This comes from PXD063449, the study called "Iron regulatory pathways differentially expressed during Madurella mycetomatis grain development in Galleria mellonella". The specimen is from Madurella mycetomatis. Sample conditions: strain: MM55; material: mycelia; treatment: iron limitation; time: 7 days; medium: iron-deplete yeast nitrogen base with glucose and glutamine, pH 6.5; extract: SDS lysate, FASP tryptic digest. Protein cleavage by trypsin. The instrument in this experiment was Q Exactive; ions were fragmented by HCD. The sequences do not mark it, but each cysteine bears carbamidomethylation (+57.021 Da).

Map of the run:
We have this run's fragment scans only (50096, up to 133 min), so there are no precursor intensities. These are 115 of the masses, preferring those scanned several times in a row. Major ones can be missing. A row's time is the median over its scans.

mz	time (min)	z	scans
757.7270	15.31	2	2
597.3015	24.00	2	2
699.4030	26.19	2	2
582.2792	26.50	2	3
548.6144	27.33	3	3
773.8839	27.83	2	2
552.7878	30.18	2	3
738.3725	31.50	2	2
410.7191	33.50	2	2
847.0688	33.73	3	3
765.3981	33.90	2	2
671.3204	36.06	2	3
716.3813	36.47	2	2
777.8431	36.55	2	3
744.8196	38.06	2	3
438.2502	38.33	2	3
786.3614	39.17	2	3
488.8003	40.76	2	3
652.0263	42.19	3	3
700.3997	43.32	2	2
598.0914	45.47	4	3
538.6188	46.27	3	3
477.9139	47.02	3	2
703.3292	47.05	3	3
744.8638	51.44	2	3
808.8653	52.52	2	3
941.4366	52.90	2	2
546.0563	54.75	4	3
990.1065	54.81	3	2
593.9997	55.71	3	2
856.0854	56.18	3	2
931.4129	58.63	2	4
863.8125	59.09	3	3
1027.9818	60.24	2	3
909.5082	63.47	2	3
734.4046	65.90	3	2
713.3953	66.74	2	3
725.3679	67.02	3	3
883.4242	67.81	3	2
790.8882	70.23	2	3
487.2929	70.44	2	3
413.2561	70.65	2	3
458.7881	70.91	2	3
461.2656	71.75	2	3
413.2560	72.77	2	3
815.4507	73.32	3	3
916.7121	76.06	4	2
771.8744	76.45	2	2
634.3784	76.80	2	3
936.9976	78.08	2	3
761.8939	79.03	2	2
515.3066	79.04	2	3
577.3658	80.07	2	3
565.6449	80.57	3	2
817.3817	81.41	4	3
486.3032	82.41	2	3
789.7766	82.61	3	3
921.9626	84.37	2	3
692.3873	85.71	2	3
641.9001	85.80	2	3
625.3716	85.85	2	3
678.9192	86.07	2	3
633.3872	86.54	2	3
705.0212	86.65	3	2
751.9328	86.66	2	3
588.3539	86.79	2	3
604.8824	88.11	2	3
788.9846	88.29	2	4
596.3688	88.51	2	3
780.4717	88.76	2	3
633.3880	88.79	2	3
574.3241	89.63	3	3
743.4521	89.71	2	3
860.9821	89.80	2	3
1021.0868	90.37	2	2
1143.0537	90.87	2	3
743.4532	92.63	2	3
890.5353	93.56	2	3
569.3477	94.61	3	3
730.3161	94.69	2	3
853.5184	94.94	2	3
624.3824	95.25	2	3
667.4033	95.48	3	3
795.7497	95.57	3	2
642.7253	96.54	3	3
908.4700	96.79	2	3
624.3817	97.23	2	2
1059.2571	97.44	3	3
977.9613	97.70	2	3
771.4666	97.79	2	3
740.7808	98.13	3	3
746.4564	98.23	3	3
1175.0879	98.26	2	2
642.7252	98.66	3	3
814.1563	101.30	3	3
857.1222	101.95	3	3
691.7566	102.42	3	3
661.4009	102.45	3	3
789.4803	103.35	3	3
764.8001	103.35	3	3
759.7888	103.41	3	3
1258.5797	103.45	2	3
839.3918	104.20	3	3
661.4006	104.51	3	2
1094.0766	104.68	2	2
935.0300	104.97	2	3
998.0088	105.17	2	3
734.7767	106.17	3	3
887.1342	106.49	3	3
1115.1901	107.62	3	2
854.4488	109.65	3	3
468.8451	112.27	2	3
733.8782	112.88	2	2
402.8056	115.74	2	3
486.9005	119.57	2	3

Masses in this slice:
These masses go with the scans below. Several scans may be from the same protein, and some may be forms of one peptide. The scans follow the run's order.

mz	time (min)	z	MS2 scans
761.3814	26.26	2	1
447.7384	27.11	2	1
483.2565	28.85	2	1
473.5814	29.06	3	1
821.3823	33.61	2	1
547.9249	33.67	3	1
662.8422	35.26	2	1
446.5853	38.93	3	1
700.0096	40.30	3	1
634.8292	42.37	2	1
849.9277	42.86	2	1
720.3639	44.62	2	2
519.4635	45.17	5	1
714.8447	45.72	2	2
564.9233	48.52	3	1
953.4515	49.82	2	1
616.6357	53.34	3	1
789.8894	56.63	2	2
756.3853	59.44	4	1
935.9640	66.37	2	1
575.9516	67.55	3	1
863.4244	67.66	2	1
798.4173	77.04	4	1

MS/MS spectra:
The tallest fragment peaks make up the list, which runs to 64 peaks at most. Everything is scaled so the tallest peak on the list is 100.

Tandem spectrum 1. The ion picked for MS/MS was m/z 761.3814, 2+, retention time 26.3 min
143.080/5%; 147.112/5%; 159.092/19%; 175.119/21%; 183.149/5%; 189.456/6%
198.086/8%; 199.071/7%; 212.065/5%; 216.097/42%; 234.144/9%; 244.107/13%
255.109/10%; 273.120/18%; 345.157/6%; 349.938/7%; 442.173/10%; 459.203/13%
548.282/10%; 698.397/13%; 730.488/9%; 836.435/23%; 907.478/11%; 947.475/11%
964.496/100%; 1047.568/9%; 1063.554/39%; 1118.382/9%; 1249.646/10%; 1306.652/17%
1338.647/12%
Matched peaks: 159.092 -> immonium W, 175.119 -> y1, 198.086 -> b2-H2O, 199.071 -> b2-NH3, 216.097 -> b2, 244.107 -> int(GW), 255.109 -> b3-H2O, 273.120 -> b3, 345.157 -> int(TGW), 442.173 -> b4-NH3, 459.203 -> b4, 836.435 -> y8, 907.478 -> y9, 947.475 -> y10-NH3, 964.496 -> y10, 1063.554 -> y11, 1249.646 -> y12, 1306.652 -> y13
Ranking:
1) NTGWVGAGFSQGGKR [99%]

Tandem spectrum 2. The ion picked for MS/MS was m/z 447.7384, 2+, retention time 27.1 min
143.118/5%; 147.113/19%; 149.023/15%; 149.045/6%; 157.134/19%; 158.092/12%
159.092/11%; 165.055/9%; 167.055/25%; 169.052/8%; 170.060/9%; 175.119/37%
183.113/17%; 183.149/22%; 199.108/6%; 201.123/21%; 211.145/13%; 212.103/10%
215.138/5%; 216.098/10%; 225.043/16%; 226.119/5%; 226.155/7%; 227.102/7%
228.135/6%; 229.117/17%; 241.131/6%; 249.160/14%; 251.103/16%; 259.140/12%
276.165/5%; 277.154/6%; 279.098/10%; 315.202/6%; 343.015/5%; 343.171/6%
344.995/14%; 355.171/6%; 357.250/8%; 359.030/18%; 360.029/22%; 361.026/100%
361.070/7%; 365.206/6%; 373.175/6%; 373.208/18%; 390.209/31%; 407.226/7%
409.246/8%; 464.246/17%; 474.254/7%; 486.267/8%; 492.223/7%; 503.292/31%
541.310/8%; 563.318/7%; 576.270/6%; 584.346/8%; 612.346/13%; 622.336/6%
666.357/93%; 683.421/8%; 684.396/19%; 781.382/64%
Matched peaks: 158.092 -> y1-NH3, 175.119 -> y1, 201.123 -> a2, 229.117 -> b2, 259.140 -> y2-NH3, 276.165 -> y2, 390.209 -> y3, 486.267 -> y4-NH3, 503.292 -> y4, 666.357 -> y5, 781.382 -> y6
Ranking:
1) IDYLNTR [99%]

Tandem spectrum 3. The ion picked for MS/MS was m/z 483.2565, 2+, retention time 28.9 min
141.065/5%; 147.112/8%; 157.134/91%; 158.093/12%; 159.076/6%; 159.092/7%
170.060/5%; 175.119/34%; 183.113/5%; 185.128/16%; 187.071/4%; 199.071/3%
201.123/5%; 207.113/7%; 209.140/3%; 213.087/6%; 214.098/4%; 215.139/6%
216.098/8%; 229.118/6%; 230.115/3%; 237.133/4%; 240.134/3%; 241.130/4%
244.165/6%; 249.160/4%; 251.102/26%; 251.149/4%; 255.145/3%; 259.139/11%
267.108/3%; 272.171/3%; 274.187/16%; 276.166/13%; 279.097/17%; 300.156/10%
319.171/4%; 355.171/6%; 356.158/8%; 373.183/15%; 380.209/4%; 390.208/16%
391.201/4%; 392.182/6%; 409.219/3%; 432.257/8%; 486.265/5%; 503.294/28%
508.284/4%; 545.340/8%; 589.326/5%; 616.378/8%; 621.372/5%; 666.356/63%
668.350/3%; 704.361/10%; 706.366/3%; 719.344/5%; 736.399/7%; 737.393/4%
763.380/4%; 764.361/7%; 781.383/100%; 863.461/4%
Relative to scan 2, this peptide measures about 71.04 Da heavier. Recurring here: scan 2's y1, y2, y3, y4, y5 and y6. Moved by the same mass: scan 2's b2 to 300.156 (b3 here).
Matched peaks: 157.134 -> a2, 158.093 -> y1-NH3, 175.119 -> y1, 185.128 -> b2, 201.123 -> int(ID-CO), 216.098 -> int(NT), 229.118 -> int(ID), 251.102 -> int(DY-CO), 259.139 -> y2-NH3, 276.166 -> y2, 279.097 -> int(DY), 300.156 -> b3, 373.183 -> y3-NH3, 390.208 -> y3, 392.182 -> int(IDY), 486.265 -> y4-NH3, 503.294 -> y4, 666.356 -> y5, 763.380 -> y6-H2O, 764.361 -> y6-NH3, 781.383 -> y6
Ranking:
1) AIDYLNTR [99%]

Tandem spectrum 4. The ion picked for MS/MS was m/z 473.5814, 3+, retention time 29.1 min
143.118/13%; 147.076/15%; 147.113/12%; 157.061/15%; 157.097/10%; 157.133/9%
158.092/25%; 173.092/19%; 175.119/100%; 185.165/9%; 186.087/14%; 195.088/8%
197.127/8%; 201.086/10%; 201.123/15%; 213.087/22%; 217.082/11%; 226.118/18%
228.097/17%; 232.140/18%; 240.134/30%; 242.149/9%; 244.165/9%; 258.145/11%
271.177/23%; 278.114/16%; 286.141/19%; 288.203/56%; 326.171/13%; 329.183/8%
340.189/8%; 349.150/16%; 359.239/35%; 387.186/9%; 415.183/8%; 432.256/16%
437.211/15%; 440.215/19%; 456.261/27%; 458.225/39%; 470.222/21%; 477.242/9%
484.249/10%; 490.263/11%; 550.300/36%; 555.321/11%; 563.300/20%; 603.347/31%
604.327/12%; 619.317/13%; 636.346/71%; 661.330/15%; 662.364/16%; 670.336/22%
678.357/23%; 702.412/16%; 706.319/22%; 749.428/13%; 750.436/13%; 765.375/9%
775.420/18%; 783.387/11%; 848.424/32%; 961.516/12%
Matched peaks: 158.092 -> y1-NH3, 173.092 -> a2, 175.119 -> y1, 186.087 -> int(NA), 201.086 -> b2, 213.087 -> int(PD), 240.134 -> int(EK-H2O), 258.145 -> int(EK), 271.177 -> y2-NH3, 278.114 -> int(YN), 288.203 -> y2, 326.171 -> int(PDI), 329.183 -> b3, 349.150 -> int(YNA), 359.239 -> y3, 387.186 -> int(EKE), 440.215 -> b4-H2O, 456.261 -> y4-NH3, 458.225 -> b4, 470.222 -> int(KEPD), 619.317 -> y5-NH3, 636.346 -> y5, 749.428 -> y6, 765.375 -> b7-H2O, 783.387 -> b7, 961.516 -> y8
Ranking:
1) AEKEPDIYNAIR [99%]

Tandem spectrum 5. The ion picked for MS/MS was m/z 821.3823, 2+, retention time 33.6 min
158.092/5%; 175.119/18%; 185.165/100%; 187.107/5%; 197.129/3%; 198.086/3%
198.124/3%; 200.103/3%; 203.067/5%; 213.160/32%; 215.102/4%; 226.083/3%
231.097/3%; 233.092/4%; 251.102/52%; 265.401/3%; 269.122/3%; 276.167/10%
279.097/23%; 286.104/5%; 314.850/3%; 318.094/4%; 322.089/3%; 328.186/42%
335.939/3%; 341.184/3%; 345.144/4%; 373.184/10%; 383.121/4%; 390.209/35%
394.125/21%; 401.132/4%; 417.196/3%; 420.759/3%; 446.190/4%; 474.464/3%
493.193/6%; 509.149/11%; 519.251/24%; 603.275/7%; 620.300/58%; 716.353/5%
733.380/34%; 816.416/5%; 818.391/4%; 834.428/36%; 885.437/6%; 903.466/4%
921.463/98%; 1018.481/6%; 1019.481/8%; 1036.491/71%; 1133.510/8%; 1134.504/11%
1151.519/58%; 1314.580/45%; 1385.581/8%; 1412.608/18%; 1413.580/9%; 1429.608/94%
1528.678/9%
Matched peaks: 158.092 -> y1-NH3, 175.119 -> y1, 185.165 -> a2, 187.107 -> int(VD-CO), 203.067 -> int(DS), 213.160 -> b2, 215.102 -> int(VD), 231.097 -> int(TE), 251.102 -> int(DY-CO), 276.167 -> y2, 279.097 -> int(DY), 318.094 -> int(DDS), 328.186 -> b3, 373.184 -> y3-NH3, 390.209 -> y3, 394.125 -> int(DYD), 417.196 -> int(DSTL), 446.190 -> int(TENT), 493.193 -> int(VDYD), 509.149 -> int(DYDD), 519.251 -> y4, 603.275 -> y5-NH3, 620.300 -> y5, 716.353 -> y6-NH3, 733.380 -> y6, 816.416 -> y7-H2O, 834.428 -> y7, 921.463 -> y8, 1018.481 -> y9-H2O, 1036.491 -> y9, 1133.510 -> y10-H2O, 1134.504 -> y10-H2O isotope, 1151.519 -> y10, 1314.580 -> y11, 1429.608 -> y12, 1528.678 -> y13
Ranking:
1) IVDYDDSTLTENTR [99%]

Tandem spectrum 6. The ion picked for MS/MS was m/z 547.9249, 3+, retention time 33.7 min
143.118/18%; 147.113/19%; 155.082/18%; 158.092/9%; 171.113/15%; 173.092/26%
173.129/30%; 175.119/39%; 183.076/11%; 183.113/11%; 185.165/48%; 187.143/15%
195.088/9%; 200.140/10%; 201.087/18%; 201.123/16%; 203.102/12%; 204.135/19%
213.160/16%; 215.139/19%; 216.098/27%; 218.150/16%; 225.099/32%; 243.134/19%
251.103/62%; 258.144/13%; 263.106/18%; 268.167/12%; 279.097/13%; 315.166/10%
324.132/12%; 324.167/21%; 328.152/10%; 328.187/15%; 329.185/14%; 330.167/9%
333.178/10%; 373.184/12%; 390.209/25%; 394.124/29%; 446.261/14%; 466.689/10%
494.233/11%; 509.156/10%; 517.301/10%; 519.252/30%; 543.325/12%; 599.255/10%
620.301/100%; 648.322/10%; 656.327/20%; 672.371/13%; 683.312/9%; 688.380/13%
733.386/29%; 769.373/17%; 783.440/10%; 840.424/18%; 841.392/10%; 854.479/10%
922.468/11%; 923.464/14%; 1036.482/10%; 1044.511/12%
The same neutral mass as scan 5, in a different charge state and at about the same time. Shared peaks include scan 5's b2, b3, y1, y3, y4, y5 and y6.
Matched peaks: 158.092 -> y1-NH3, 175.119 -> y1, 185.165 -> a2, 213.160 -> b2, 328.187 -> b3, 373.184 -> y3-NH3, 390.209 -> y3, 394.124 -> int(DYD), 509.156 -> int(DYDD), 519.252 -> y4, 620.301 -> y5, 733.386 -> y6
Ranking:
1) IVDYDDSTLTENTR [99%]

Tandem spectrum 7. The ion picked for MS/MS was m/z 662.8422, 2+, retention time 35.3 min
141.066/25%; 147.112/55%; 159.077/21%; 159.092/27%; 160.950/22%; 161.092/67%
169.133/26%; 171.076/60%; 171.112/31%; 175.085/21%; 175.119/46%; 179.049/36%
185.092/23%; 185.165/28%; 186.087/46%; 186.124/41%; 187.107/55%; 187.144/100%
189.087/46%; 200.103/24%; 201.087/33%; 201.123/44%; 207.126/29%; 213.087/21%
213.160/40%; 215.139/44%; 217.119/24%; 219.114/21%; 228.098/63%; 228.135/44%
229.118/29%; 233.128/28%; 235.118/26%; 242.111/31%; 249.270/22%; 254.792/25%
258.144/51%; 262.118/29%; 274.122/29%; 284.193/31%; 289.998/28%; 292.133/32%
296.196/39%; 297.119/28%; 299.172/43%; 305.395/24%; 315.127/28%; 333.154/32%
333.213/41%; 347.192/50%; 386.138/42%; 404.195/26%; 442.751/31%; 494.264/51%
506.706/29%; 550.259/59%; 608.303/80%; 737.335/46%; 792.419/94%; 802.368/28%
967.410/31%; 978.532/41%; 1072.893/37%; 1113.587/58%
Matched peaks: 147.112 -> y1, 161.092 -> a2, 171.076 -> b2-H2O, 189.087 -> b2, 228.098 -> b3-H2O, 258.144 -> y2-H2O, 299.172 -> int(AIN), 333.154 -> int(NFA), 347.192 -> y3, 494.264 -> y4, 608.303 -> y5, 792.419 -> y7, 978.532 -> y9
Ranking:
1) TSGTSVAINFAEK [99%]

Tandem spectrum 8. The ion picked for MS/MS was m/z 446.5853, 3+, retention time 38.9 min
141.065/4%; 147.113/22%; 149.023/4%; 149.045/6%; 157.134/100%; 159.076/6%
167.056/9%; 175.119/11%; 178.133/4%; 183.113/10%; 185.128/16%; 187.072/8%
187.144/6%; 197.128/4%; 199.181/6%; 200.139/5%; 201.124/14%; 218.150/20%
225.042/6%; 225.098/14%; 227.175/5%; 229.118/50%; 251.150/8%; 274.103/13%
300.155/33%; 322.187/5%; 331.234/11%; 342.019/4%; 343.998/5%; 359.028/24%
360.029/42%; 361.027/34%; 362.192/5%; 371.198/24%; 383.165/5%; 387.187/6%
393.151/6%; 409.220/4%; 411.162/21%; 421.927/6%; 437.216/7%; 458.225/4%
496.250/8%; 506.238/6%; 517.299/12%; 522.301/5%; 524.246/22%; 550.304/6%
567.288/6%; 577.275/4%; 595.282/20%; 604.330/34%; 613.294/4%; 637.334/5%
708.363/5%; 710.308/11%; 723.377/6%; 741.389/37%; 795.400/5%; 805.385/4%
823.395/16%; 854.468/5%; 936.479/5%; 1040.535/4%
Matched peaks: 147.113 -> y1, 157.134 -> a2, 185.128 -> b2, 200.139 -> y2-H2O, 201.124 -> y2-NH3, 218.150 -> y2, 274.103 -> int(SGE), 300.155 -> int(LDA), 322.187 -> int(AIH), 331.234 -> y3, 362.192 -> y7-H2O(2+), 371.198 -> y7(2+), 387.187 -> int(SGEL), 409.220 -> int(AIHS), 411.162 -> int(HSGE), 437.216 -> int(DAIH), 517.299 -> y5, 604.330 -> y6, 723.377 -> y7-H2O, 741.389 -> y7, 854.468 -> y8, 1040.535 -> y10
Ranking:
1) AILDAIHSGELAK [99%]

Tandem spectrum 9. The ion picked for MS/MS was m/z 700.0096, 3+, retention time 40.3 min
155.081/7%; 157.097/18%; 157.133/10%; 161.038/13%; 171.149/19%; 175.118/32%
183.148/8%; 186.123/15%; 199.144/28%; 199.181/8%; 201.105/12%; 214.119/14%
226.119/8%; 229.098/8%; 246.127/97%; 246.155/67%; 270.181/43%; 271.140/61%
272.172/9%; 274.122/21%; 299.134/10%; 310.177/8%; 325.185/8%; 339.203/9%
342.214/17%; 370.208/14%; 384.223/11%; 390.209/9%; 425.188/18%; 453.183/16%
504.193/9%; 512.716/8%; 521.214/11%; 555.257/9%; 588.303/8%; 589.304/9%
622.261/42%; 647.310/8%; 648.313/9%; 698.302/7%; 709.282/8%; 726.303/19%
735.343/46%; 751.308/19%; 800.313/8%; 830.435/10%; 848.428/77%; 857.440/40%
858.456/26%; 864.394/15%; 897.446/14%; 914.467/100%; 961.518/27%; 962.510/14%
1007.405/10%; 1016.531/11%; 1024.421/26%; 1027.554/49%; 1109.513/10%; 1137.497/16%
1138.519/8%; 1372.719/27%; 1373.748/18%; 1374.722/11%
Matched peaks: 175.118 -> y1, 246.127 -> a2, 246.155 -> y2, 274.122 -> b2, 299.134 -> int(PSN), 453.183 -> int(SNNH), 512.716 -> b9(2+), 521.214 -> y4, 622.261 -> y5, 698.302 -> a6, 726.303 -> b6, 735.343 -> y6, 848.428 -> y7, 961.518 -> y8, 1007.405 -> b9-NH3, 1024.421 -> b9, 1372.719 -> y12
Ranking:
1) CISNNHPSNIILLTCDAR [99%]

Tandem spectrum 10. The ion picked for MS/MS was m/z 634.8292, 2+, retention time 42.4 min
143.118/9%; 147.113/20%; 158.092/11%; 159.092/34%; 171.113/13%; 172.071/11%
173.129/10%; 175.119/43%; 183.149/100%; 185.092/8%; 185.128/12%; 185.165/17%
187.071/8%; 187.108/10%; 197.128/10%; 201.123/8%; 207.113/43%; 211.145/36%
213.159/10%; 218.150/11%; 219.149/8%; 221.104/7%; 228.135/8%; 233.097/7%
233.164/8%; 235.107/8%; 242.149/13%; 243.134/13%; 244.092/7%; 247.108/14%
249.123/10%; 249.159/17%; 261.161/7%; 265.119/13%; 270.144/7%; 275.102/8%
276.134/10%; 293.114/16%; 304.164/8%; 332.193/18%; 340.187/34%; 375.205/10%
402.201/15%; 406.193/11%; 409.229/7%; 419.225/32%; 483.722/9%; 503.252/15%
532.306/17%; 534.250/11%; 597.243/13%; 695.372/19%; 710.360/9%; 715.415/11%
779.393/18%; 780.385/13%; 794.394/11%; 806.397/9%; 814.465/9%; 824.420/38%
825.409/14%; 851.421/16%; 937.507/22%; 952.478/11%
Matched peaks: 147.113 -> y1, 201.123 -> y2-NH3, 207.113 -> a2, 218.150 -> y2, 235.107 -> b2, 304.164 -> a3, 332.193 -> y3, 340.187 -> int(PIE), 402.201 -> y4-NH3, 419.225 -> y4, 503.252 -> int(YPIE), 532.306 -> y5, 695.372 -> y6, 806.397 -> y7-H2O, 824.420 -> y7, 937.507 -> y8
Ranking:
1) AYPIEYISNAK [99%]

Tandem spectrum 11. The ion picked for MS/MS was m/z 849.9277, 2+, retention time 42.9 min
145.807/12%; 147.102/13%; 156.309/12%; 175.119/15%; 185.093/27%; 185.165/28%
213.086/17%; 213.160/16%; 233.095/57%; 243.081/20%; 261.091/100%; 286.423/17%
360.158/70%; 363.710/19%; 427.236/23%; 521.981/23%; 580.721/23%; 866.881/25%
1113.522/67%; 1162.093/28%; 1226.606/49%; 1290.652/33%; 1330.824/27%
Matched peaks: 185.165 -> int(VI-CO), 213.160 -> int(VI), 233.095 -> a2, 243.081 -> b2-H2O, 261.091 -> b2, 360.158 -> b3, 1113.522 -> y10, 1226.606 -> y11
Ranking:
1) EMVILGTEYAGEMKK [90%]

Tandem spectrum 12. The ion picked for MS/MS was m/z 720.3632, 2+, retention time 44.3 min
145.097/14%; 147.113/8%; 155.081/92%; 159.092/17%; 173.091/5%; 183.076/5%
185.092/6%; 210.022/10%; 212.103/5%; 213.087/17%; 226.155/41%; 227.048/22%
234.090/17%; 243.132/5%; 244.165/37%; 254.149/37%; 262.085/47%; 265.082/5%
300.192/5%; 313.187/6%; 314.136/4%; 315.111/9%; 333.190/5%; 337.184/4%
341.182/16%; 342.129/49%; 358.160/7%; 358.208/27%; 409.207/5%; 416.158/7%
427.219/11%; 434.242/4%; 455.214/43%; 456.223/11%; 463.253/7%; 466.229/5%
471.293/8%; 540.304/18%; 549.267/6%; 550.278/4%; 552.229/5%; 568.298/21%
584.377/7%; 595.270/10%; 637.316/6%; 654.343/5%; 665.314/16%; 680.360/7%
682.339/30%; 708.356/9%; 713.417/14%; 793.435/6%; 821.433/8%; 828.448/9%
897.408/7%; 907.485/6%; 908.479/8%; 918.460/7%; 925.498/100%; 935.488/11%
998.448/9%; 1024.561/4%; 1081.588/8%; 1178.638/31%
Matched peaks: 147.113 -> y1, 226.155 -> y2-H2O, 234.090 -> a2, 244.165 -> y2, 254.149 -> int(PGV), 262.085 -> b2, 315.111 -> int(CPG), 341.182 -> y3-NH3, 342.129 -> int(PDE), 358.160 -> int(DEL), 358.208 -> y3, 416.158 -> b4, 455.214 -> int(PDEL), 463.253 -> y8(2+), 466.229 -> int(PGVPD), 471.293 -> y4, 568.298 -> int(PDELL), 584.377 -> y5, 595.270 -> int(PGVPDE), 682.339 -> int(PDELLN), 713.417 -> y6, 828.448 -> y7, 907.485 -> y8-H2O, 908.479 -> y8-NH3, 925.498 -> y8, 1024.561 -> y9, 1081.588 -> y10, 1178.638 -> y11
Ranking:
1) TCPGVPDELLNPK [99%]

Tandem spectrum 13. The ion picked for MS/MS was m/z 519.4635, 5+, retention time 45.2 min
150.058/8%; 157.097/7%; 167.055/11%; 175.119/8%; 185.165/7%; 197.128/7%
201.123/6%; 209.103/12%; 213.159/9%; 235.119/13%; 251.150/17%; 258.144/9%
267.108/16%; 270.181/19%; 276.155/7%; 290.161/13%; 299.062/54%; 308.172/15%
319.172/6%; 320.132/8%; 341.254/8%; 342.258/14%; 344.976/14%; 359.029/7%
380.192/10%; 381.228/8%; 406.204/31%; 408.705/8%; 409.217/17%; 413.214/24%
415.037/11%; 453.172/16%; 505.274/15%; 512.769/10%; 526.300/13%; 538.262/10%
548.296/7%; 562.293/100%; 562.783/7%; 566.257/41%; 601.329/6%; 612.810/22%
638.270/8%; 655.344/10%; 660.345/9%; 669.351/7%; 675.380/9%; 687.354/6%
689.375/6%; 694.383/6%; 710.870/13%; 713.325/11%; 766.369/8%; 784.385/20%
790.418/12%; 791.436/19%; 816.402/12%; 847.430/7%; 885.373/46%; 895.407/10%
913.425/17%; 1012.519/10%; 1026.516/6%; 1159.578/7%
Matched peaks: 258.144 -> y2-H2O, 276.155 -> y2, 308.172 -> int(GLH), 319.172 -> y5-H2O(2+), 380.192 -> int(ELH), 409.217 -> b4, 413.214 -> y3, 512.769 -> b11(2+), 526.300 -> y4, 548.296 -> b12(2+), 612.810 -> b13(2+), 655.344 -> y5, 660.345 -> b14-H2O(2+), 669.351 -> b14(2+), 710.870 -> b15-H2O(2+), 766.369 -> y6-H2O, 784.385 -> y6, 790.418 -> b9, 816.402 -> b23(3+), 895.407 -> y7-H2O, 913.425 -> y7, 1026.516 -> y8, 1159.578 -> b22(2+)
Ranking:
1) TGLHPGGVAPHAELTEIEEELHEK [99%]

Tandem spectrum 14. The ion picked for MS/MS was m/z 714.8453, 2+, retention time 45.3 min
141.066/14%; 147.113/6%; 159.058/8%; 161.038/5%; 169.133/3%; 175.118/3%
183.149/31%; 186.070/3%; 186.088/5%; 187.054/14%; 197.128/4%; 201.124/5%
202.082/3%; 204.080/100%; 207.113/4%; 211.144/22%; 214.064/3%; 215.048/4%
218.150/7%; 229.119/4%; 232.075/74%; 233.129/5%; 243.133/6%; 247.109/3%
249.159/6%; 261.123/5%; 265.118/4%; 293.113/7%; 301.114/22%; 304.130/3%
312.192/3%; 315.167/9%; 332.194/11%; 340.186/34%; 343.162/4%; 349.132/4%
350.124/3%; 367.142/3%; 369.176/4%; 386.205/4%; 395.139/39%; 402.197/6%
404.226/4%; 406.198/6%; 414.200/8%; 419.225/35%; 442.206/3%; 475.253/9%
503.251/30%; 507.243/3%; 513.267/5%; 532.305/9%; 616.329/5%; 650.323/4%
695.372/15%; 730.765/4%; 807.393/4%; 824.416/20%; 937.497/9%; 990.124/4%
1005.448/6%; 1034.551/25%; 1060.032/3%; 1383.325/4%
Relative to scan 10, this peptide measures about 160.03 Da heavier. Recurring here: scan 10's y1, y2, y3, y4, y5, y6, y7 and y8. Shifted by that mass: scan 10's b2 to 395.139 (b3 here).
Matched peaks: 147.113 -> y1, 183.149 -> int(PI-CO), 186.088 -> int(NA), 201.124 -> y2-NH3, 202.082 -> int(SN), 204.080 -> a2, 211.144 -> int(PI), 214.064 -> b2-H2O, 218.150 -> y2, 232.075 -> b2, 233.129 -> int(YP-CO), 243.133 -> int(IE), 261.123 -> int(YP), 265.118 -> int(EY-CO), 293.113 -> int(EY), 315.167 -> y3-NH3, 332.194 -> y3, 340.186 -> int(PIE), 367.142 -> a3, 386.205 -> int(ISNA), 395.139 -> b3, 402.197 -> y4-NH3, 406.198 -> int(IEY), 419.225 -> y4, 503.251 -> int(YPIE), 532.305 -> y5, 695.372 -> y6, 807.393 -> y7-NH3, 824.416 -> y7, 937.497 -> y8, 1034.551 -> y9
Ranking:
1) CAYPIEYISNAK [99%]

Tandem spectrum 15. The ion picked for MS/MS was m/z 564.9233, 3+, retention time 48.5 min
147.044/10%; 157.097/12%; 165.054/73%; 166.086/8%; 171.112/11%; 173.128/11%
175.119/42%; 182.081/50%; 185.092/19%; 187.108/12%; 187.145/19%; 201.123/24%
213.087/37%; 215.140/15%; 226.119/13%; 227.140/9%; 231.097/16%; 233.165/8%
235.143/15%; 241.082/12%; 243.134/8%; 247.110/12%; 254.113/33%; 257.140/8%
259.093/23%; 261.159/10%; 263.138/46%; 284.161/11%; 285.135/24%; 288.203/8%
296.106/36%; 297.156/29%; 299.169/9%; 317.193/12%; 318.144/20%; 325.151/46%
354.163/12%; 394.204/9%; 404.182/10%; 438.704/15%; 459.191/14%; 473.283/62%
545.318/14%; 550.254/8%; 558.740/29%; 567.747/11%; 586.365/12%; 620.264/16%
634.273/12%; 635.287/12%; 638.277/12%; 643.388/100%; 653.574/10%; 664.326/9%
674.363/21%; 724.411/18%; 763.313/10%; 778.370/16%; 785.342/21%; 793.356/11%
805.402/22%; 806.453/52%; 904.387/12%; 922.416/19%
Matched peaks: 182.081 -> y1, 231.097 -> a2, 241.082 -> b2-H2O, 259.093 -> b2, 354.163 -> b3-H2O, 558.740 -> b9-H2O(2+), 567.747 -> b9(2+), 620.264 -> b5-H2O, 638.277 -> b5, 785.342 -> b6, 904.387 -> b7-H2O
Ranking:
1) EELEHFHPDYTIY [99%]

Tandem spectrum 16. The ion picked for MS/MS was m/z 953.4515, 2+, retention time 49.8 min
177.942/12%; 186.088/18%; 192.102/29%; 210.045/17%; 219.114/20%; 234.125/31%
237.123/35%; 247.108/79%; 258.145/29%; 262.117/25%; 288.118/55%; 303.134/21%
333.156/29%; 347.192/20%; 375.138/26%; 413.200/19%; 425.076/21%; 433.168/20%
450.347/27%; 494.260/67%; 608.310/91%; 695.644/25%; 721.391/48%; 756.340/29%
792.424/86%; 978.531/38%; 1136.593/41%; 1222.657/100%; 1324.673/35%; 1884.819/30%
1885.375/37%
Relative to scan 7, the neutral mass is about 581.22 Da heavier. Shared peaks include scan 7's y3, y4, y7 and y9.
Matched peaks: 219.114 -> int(FA), 234.125 -> int(NF-CO), 237.123 -> a2, 247.108 -> b2-H2O, 258.145 -> y2-H2O, 262.117 -> int(NF), 288.118 -> int(TEG), 333.156 -> int(NFA), 347.192 -> y3, 433.168 -> b4-H2O, 494.260 -> y4, 721.391 -> y6, 792.424 -> y7, 978.531 -> y9, 1136.593 -> y11, 1324.673 -> y13
Ranking:
1) YTEGMTSGTSVAINFAEK [90%]

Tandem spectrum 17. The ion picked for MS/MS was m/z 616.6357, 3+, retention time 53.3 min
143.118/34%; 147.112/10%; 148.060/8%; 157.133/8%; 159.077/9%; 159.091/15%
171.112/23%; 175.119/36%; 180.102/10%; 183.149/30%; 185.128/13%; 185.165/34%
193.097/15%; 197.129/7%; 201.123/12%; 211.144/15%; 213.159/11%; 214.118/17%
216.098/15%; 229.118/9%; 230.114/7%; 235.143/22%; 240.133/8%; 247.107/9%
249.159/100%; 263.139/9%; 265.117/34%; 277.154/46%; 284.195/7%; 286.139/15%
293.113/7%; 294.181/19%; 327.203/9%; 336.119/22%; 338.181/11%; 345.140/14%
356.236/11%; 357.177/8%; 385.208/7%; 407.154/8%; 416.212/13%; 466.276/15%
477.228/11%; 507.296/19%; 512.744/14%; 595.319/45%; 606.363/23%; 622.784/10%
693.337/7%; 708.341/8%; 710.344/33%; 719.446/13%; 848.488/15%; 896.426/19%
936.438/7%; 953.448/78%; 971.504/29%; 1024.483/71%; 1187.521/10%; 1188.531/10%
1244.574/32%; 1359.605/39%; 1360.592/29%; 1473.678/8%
Matched peaks: 159.091 -> immonium W, 175.119 -> y1, 185.165 -> int(VI-CO), 201.123 -> int(ID-CO), 213.159 -> int(VI), 229.118 -> int(ID), 235.143 -> int(YV-CO), 249.159 -> a2, 263.139 -> int(YV), 277.154 -> b2, 286.139 -> int(IDG), 336.119 -> int(DGY), 338.181 -> y2, 385.208 -> int(VIDG), 407.154 -> int(DGYA), 466.276 -> y3, 477.228 -> y7(2+), 512.744 -> y8(2+), 595.319 -> y4, 622.784 -> y10(2+), 710.344 -> y5, 896.426 -> y6, 953.448 -> y7, 1024.483 -> y8, 1244.574 -> y10, 1359.605 -> y11
Ranking:
1) IYVIDGYAGWDEKYR [99%]

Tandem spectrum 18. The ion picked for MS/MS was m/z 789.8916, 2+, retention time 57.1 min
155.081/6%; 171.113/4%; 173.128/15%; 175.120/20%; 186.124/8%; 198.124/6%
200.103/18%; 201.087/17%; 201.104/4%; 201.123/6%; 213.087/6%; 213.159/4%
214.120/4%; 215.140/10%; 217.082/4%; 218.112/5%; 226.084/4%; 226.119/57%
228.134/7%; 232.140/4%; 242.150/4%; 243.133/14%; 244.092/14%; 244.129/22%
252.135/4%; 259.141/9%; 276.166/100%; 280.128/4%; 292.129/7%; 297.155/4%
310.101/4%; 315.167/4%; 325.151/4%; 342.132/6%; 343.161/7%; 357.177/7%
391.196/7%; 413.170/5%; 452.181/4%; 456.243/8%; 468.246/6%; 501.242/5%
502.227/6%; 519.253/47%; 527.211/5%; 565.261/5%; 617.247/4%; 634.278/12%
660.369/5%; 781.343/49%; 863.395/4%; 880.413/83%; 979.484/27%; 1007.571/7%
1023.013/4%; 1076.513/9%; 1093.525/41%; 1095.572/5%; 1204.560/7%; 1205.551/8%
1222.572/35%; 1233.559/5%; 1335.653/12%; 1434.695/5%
Matched peaks: 175.120 -> y1, 186.124 -> int(NV-CO), 213.159 -> int(VL), 214.120 -> int(NV), 215.140 -> int(LE-CO), 217.082 -> int(DT), 226.084 -> int(EN-H2O), 226.119 -> b3-H2O, 243.133 -> int(LE), 244.092 -> int(EN), 244.129 -> b3, 259.141 -> y2-NH3, 276.166 -> y2, 325.151 -> int(ENV-H2O), 343.161 -> int(ENV), 357.177 -> int(LEN), 391.196 -> y3, 456.243 -> int(VLEN), 468.246 -> b5-H2O, 501.242 -> y4-H2O, 502.227 -> y4-NH3, 519.253 -> y4, 617.247 -> y5-NH3, 634.278 -> y5, 781.343 -> y6, 863.395 -> y7-NH3, 880.413 -> y7, 979.484 -> y8, 1076.513 -> y9-NH3, 1093.525 -> y9, 1204.560 -> y10-H2O, 1205.551 -> y10-NH3, 1222.572 -> y10, 1335.653 -> y11
Ranking:
1) GSVLENVVFDQDTR [99%]

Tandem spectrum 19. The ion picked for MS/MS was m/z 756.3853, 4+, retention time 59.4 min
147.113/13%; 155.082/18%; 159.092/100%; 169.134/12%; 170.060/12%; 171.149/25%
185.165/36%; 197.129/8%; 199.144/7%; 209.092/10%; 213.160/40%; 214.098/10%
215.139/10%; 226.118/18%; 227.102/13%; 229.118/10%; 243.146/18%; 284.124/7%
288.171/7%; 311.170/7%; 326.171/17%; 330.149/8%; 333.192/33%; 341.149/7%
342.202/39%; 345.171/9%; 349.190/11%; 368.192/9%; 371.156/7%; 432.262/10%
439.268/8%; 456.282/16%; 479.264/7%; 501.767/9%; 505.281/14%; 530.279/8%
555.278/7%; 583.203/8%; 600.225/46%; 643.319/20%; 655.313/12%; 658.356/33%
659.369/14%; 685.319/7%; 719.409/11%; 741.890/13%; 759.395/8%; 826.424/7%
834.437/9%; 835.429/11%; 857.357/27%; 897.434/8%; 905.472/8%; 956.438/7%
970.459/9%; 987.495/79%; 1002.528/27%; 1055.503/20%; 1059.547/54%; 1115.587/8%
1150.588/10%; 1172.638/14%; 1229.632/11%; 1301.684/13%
Matched peaks: 147.113 -> y1, 159.092 -> immonium W, 171.149 -> a2, 199.144 -> b2, 284.124 -> int(EPG), 311.170 -> int(PVN), 326.171 -> int(PEV), 330.149 -> int(PMT), 333.192 -> y2, 368.192 -> int(GPVN), 371.156 -> int(EPGS), 432.262 -> y3, 439.268 -> int(PVNK), 456.282 -> b4, 600.225 -> int(PGSEND), 655.313 -> int(PMTPEV), 658.356 -> y5, 741.890 -> y13(2+), 759.395 -> y6, 826.424 -> b8, 897.434 -> b16(2+), 970.459 -> y8-NH3, 987.495 -> y8, 1055.503 -> b10, 1115.587 -> y9, 1150.588 -> b11-H2O, 1229.632 -> y10
Ranking:
1) VVKEPGSENDIWWGPVNKPMTPEVWK [99%]

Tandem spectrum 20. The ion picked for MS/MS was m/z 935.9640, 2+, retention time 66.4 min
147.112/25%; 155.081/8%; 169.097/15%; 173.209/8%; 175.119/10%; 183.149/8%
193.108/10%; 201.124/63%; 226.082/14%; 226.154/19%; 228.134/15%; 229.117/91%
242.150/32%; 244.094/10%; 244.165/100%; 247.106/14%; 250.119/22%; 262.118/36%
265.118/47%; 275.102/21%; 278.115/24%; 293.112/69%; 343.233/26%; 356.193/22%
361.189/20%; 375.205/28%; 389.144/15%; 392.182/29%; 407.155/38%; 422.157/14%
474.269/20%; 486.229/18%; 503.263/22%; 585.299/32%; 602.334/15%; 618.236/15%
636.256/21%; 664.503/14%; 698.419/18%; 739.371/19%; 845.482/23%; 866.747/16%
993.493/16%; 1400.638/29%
Matched peaks: 147.112 -> y1, 201.124 -> a2, 226.154 -> y2-H2O, 229.117 -> b2, 244.165 -> y2, 343.233 -> y3, 356.193 -> int(NLQ), 361.189 -> int(VFN), 375.205 -> int(FNL), 389.144 -> int(YEN-H2O), 392.182 -> b3, 407.155 -> int(YEN), 422.157 -> int(EYE), 474.269 -> int(VFNL), 503.263 -> int(FNLQ), 618.236 -> b5-NH3, 698.419 -> y6, 845.482 -> y7, 1400.638 -> b11
Ranking:
1) VEYENYEVFNLQVPK [99%]

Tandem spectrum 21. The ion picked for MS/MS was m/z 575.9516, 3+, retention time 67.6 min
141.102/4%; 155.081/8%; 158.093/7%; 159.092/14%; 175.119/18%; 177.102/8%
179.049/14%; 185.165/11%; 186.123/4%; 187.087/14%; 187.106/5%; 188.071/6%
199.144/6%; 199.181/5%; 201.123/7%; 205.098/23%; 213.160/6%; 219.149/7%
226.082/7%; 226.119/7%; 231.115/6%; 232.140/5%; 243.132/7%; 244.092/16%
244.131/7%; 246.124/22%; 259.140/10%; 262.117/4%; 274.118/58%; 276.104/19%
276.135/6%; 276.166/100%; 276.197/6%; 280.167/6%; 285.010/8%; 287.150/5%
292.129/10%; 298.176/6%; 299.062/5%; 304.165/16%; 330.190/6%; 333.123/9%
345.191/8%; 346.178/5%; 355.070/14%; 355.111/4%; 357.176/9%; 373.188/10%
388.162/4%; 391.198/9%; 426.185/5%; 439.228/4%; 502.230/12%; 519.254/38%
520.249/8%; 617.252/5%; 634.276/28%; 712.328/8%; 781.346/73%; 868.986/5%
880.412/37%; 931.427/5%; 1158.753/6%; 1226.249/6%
Compared with scan 18, this peptide measures about 147.06 Da heavier. Recurring here: that scan's y1, y2, y4, y5, y6 and y7. Shifted by that mass: that scan's b3 to 391.198 (b4 here).
Matched peaks: 158.093 -> y1-NH3, 175.119 -> y1, 177.102 -> a2, 185.165 -> int(VL-CO), 187.087 -> b2-H2O, 187.106 -> int(SV), 199.144 -> int(VV), 205.098 -> b2, 213.160 -> int(VL), 226.082 -> int(EN-H2O), 226.119 -> int(GSV-H2O), 243.132 -> int(LE), 244.092 -> int(EN), 244.131 -> int(GSV), 259.140 -> y2-NH3, 274.118 -> b3-H2O, 276.166 -> y2, 292.129 -> b3, 357.176 -> int(LEN), 373.188 -> b4-H2O, 391.198 -> b4, 502.230 -> y4-NH3, 519.254 -> y4, 617.252 -> y5-NH3, 634.276 -> y5, 781.346 -> y6, 880.412 -> y7
Ranking:
1) FGSVLENVVFDQDTR [99%]

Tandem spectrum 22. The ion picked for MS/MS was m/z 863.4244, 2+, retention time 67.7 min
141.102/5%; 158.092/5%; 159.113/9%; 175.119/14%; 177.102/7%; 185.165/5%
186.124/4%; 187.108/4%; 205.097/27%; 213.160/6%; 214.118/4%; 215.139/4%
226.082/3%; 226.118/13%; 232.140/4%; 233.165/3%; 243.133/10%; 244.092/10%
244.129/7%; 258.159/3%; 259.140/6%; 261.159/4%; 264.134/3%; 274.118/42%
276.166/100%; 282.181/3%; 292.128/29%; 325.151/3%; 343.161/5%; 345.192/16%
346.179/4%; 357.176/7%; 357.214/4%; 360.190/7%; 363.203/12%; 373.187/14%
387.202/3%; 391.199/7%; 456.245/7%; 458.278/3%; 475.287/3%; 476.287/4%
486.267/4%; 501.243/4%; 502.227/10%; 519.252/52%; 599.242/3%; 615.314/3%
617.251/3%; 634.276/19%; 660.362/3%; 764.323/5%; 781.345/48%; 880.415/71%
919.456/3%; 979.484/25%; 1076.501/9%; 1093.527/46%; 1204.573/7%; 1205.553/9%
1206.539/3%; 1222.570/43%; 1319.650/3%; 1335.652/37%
The same neutral mass as scan 21, in a different charge state and at about the same time. Recurring here: that scan's b3, b4, y1, y2, y4, y5, y6 and y7.
Matched peaks: 158.092 -> y1-NH3, 159.113 -> int(SV-CO), 175.119 -> y1, 177.102 -> a2, 185.165 -> int(VL-CO), 186.124 -> int(NV-CO), 187.108 -> int(SV), 205.097 -> b2, 213.160 -> int(VL), 214.118 -> int(NV), 215.139 -> int(LE-CO), 226.082 -> int(EN-H2O), 226.118 -> int(GSV-H2O), 243.133 -> int(LE), 244.092 -> int(EN), 244.129 -> int(GSV), 258.159 -> y2-H2O, 259.140 -> y2-NH3, 264.134 -> a3, 274.118 -> b3-H2O, 276.166 -> y2, 292.128 -> b3, 325.151 -> int(ENV-H2O), 343.161 -> int(ENV), 357.176 -> int(LEN), 357.214 -> int(GSVL), 363.203 -> a4, 373.187 -> b4-H2O, 391.199 -> b4, 456.245 -> int(VLEN), 486.267 -> b5-H2O, 501.243 -> y4-H2O, 502.227 -> y4-NH3, 519.252 -> y4, 615.314 -> b6-H2O, 617.251 -> y5-NH3, 634.276 -> y5, 764.323 -> y6-NH3, 781.345 -> y6, 880.415 -> y7, 979.484 -> y8, 1076.501 -> y9-NH3, 1093.527 -> y9, 1205.553 -> y10-NH3, 1222.570 -> y10, 1335.652 -> b12
Ranking:
1) FGSVLENVVFDQDTR [99%]

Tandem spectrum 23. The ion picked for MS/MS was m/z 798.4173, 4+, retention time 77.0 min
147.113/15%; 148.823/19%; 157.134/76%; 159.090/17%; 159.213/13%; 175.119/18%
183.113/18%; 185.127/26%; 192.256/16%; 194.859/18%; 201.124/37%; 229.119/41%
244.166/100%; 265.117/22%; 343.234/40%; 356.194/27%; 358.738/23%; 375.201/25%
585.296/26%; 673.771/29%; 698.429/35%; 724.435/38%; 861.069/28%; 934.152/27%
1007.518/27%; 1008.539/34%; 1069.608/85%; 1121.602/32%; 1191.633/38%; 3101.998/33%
Matched peaks: 147.113 -> y1, 157.134 -> a2, 185.127 -> b2, 244.166 -> y2, 343.234 -> y3, 356.194 -> int(NLQ), 375.201 -> int(FNL), 698.429 -> y6, 1007.518 -> b10, 1191.633 -> b12
Ranking:
1) AILDAIHSGELAKVEYENYEVFNLQVPK isolated at M+1 [90%]

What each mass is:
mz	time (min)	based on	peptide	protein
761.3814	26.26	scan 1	NTGWVGAGFSQGGKR	Phosphoenolpyruvate carboxykinase (ATP) (A0A175VS81)
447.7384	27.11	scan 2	IDYLNTR	Phosphoenolpyruvate carboxykinase (ATP) (A0A175VS81)
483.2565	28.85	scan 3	AIDYLNTR	Phosphoenolpyruvate carboxykinase (ATP) (A0A175VS81)
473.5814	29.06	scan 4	AEKEPDIYNAIR	Phosphoenolpyruvate carboxykinase (ATP) (A0A175VS81)
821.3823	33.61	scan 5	IVDYDDSTLTENTR	Phosphoenolpyruvate carboxykinase (ATP) (A0A175VS81)
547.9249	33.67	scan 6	IVDYDDSTLTENTR	Phosphoenolpyruvate carboxykinase (ATP) (A0A175VS81)
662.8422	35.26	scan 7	TSGTSVAINFAEK	Phosphoenolpyruvate carboxykinase (ATP) (A0A175VS81)
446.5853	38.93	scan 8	AILDAIHSGELAK	Phosphoenolpyruvate carboxykinase (ATP) (A0A175VS81)
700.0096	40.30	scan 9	CISNNHPSNIILLTCDAR	Phosphoenolpyruvate carboxykinase (ATP) (A0A175VS81)
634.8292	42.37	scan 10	AYPIEYISNAK	Phosphoenolpyruvate carboxykinase (ATP) (A0A175VS81)
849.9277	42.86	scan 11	EMVILGTEYAGEMKK	Phosphoenolpyruvate carboxykinase (ATP) (A0A175VS81)
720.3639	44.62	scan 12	TCPGVPDELLNPK	Phosphoenolpyruvate carboxykinase (ATP) (A0A175VS81)
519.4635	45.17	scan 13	TGLHPGGVAPHAELTEIEEELHEK	Phosphoenolpyruvate carboxykinase (ATP) (A0A175VS81)
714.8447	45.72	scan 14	CAYPIEYISNAK	Phosphoenolpyruvate carboxykinase (ATP) (A0A175VS81)
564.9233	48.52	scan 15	EELEHFHPDYTIY	Phosphoenolpyruvate carboxykinase (ATP) (A0A175VS81)
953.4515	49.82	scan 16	YTEGMTSGTSVAINFAEK	Phosphoenolpyruvate carboxykinase (ATP) (A0A175VS81)
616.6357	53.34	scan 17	IYVIDGYAGWDEKYR	Phosphoenolpyruvate carboxykinase (ATP) (A0A175VS81)
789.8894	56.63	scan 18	GSVLENVVFDQDTR	Phosphoenolpyruvate carboxykinase (ATP) (A0A175VS81)
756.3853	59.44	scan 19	VVKEPGSENDIWWGPVNKPMTPEVWK	Phosphoenolpyruvate carboxykinase (ATP) (A0A175VS81)
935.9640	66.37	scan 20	VEYENYEVFNLQVPK	Phosphoenolpyruvate carboxykinase (ATP) (A0A175VS81)
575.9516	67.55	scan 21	FGSVLENVVFDQDTR	Phosphoenolpyruvate carboxykinase (ATP) (A0A175VS81)
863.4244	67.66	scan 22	FGSVLENVVFDQDTR	Phosphoenolpyruvate carboxykinase (ATP) (A0A175VS81)
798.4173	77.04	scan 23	AILDAIHSGELAKVEYENYEVFNLQVPK isolated at M+1	Phosphoenolpyruvate carboxykinase (ATP) (A0A175VS81)

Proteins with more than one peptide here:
- Scans 1, 2, 3, 4, 5, 6, 7, 8, 9, 10, 11, 12, 13, 14, 15, 16, 17, 18, 19, 20, 21, 22 and 23: 21 peptides of Phosphoenolpyruvate carboxykinase (ATP) (MMYC01_209539, A0A175VS81). These scans cover residues 45-68, 143-168, 174-181, 184-198, 224-236, 246-278, 360-412, 415-432, 507-521 and 529-569 of its 612 residues.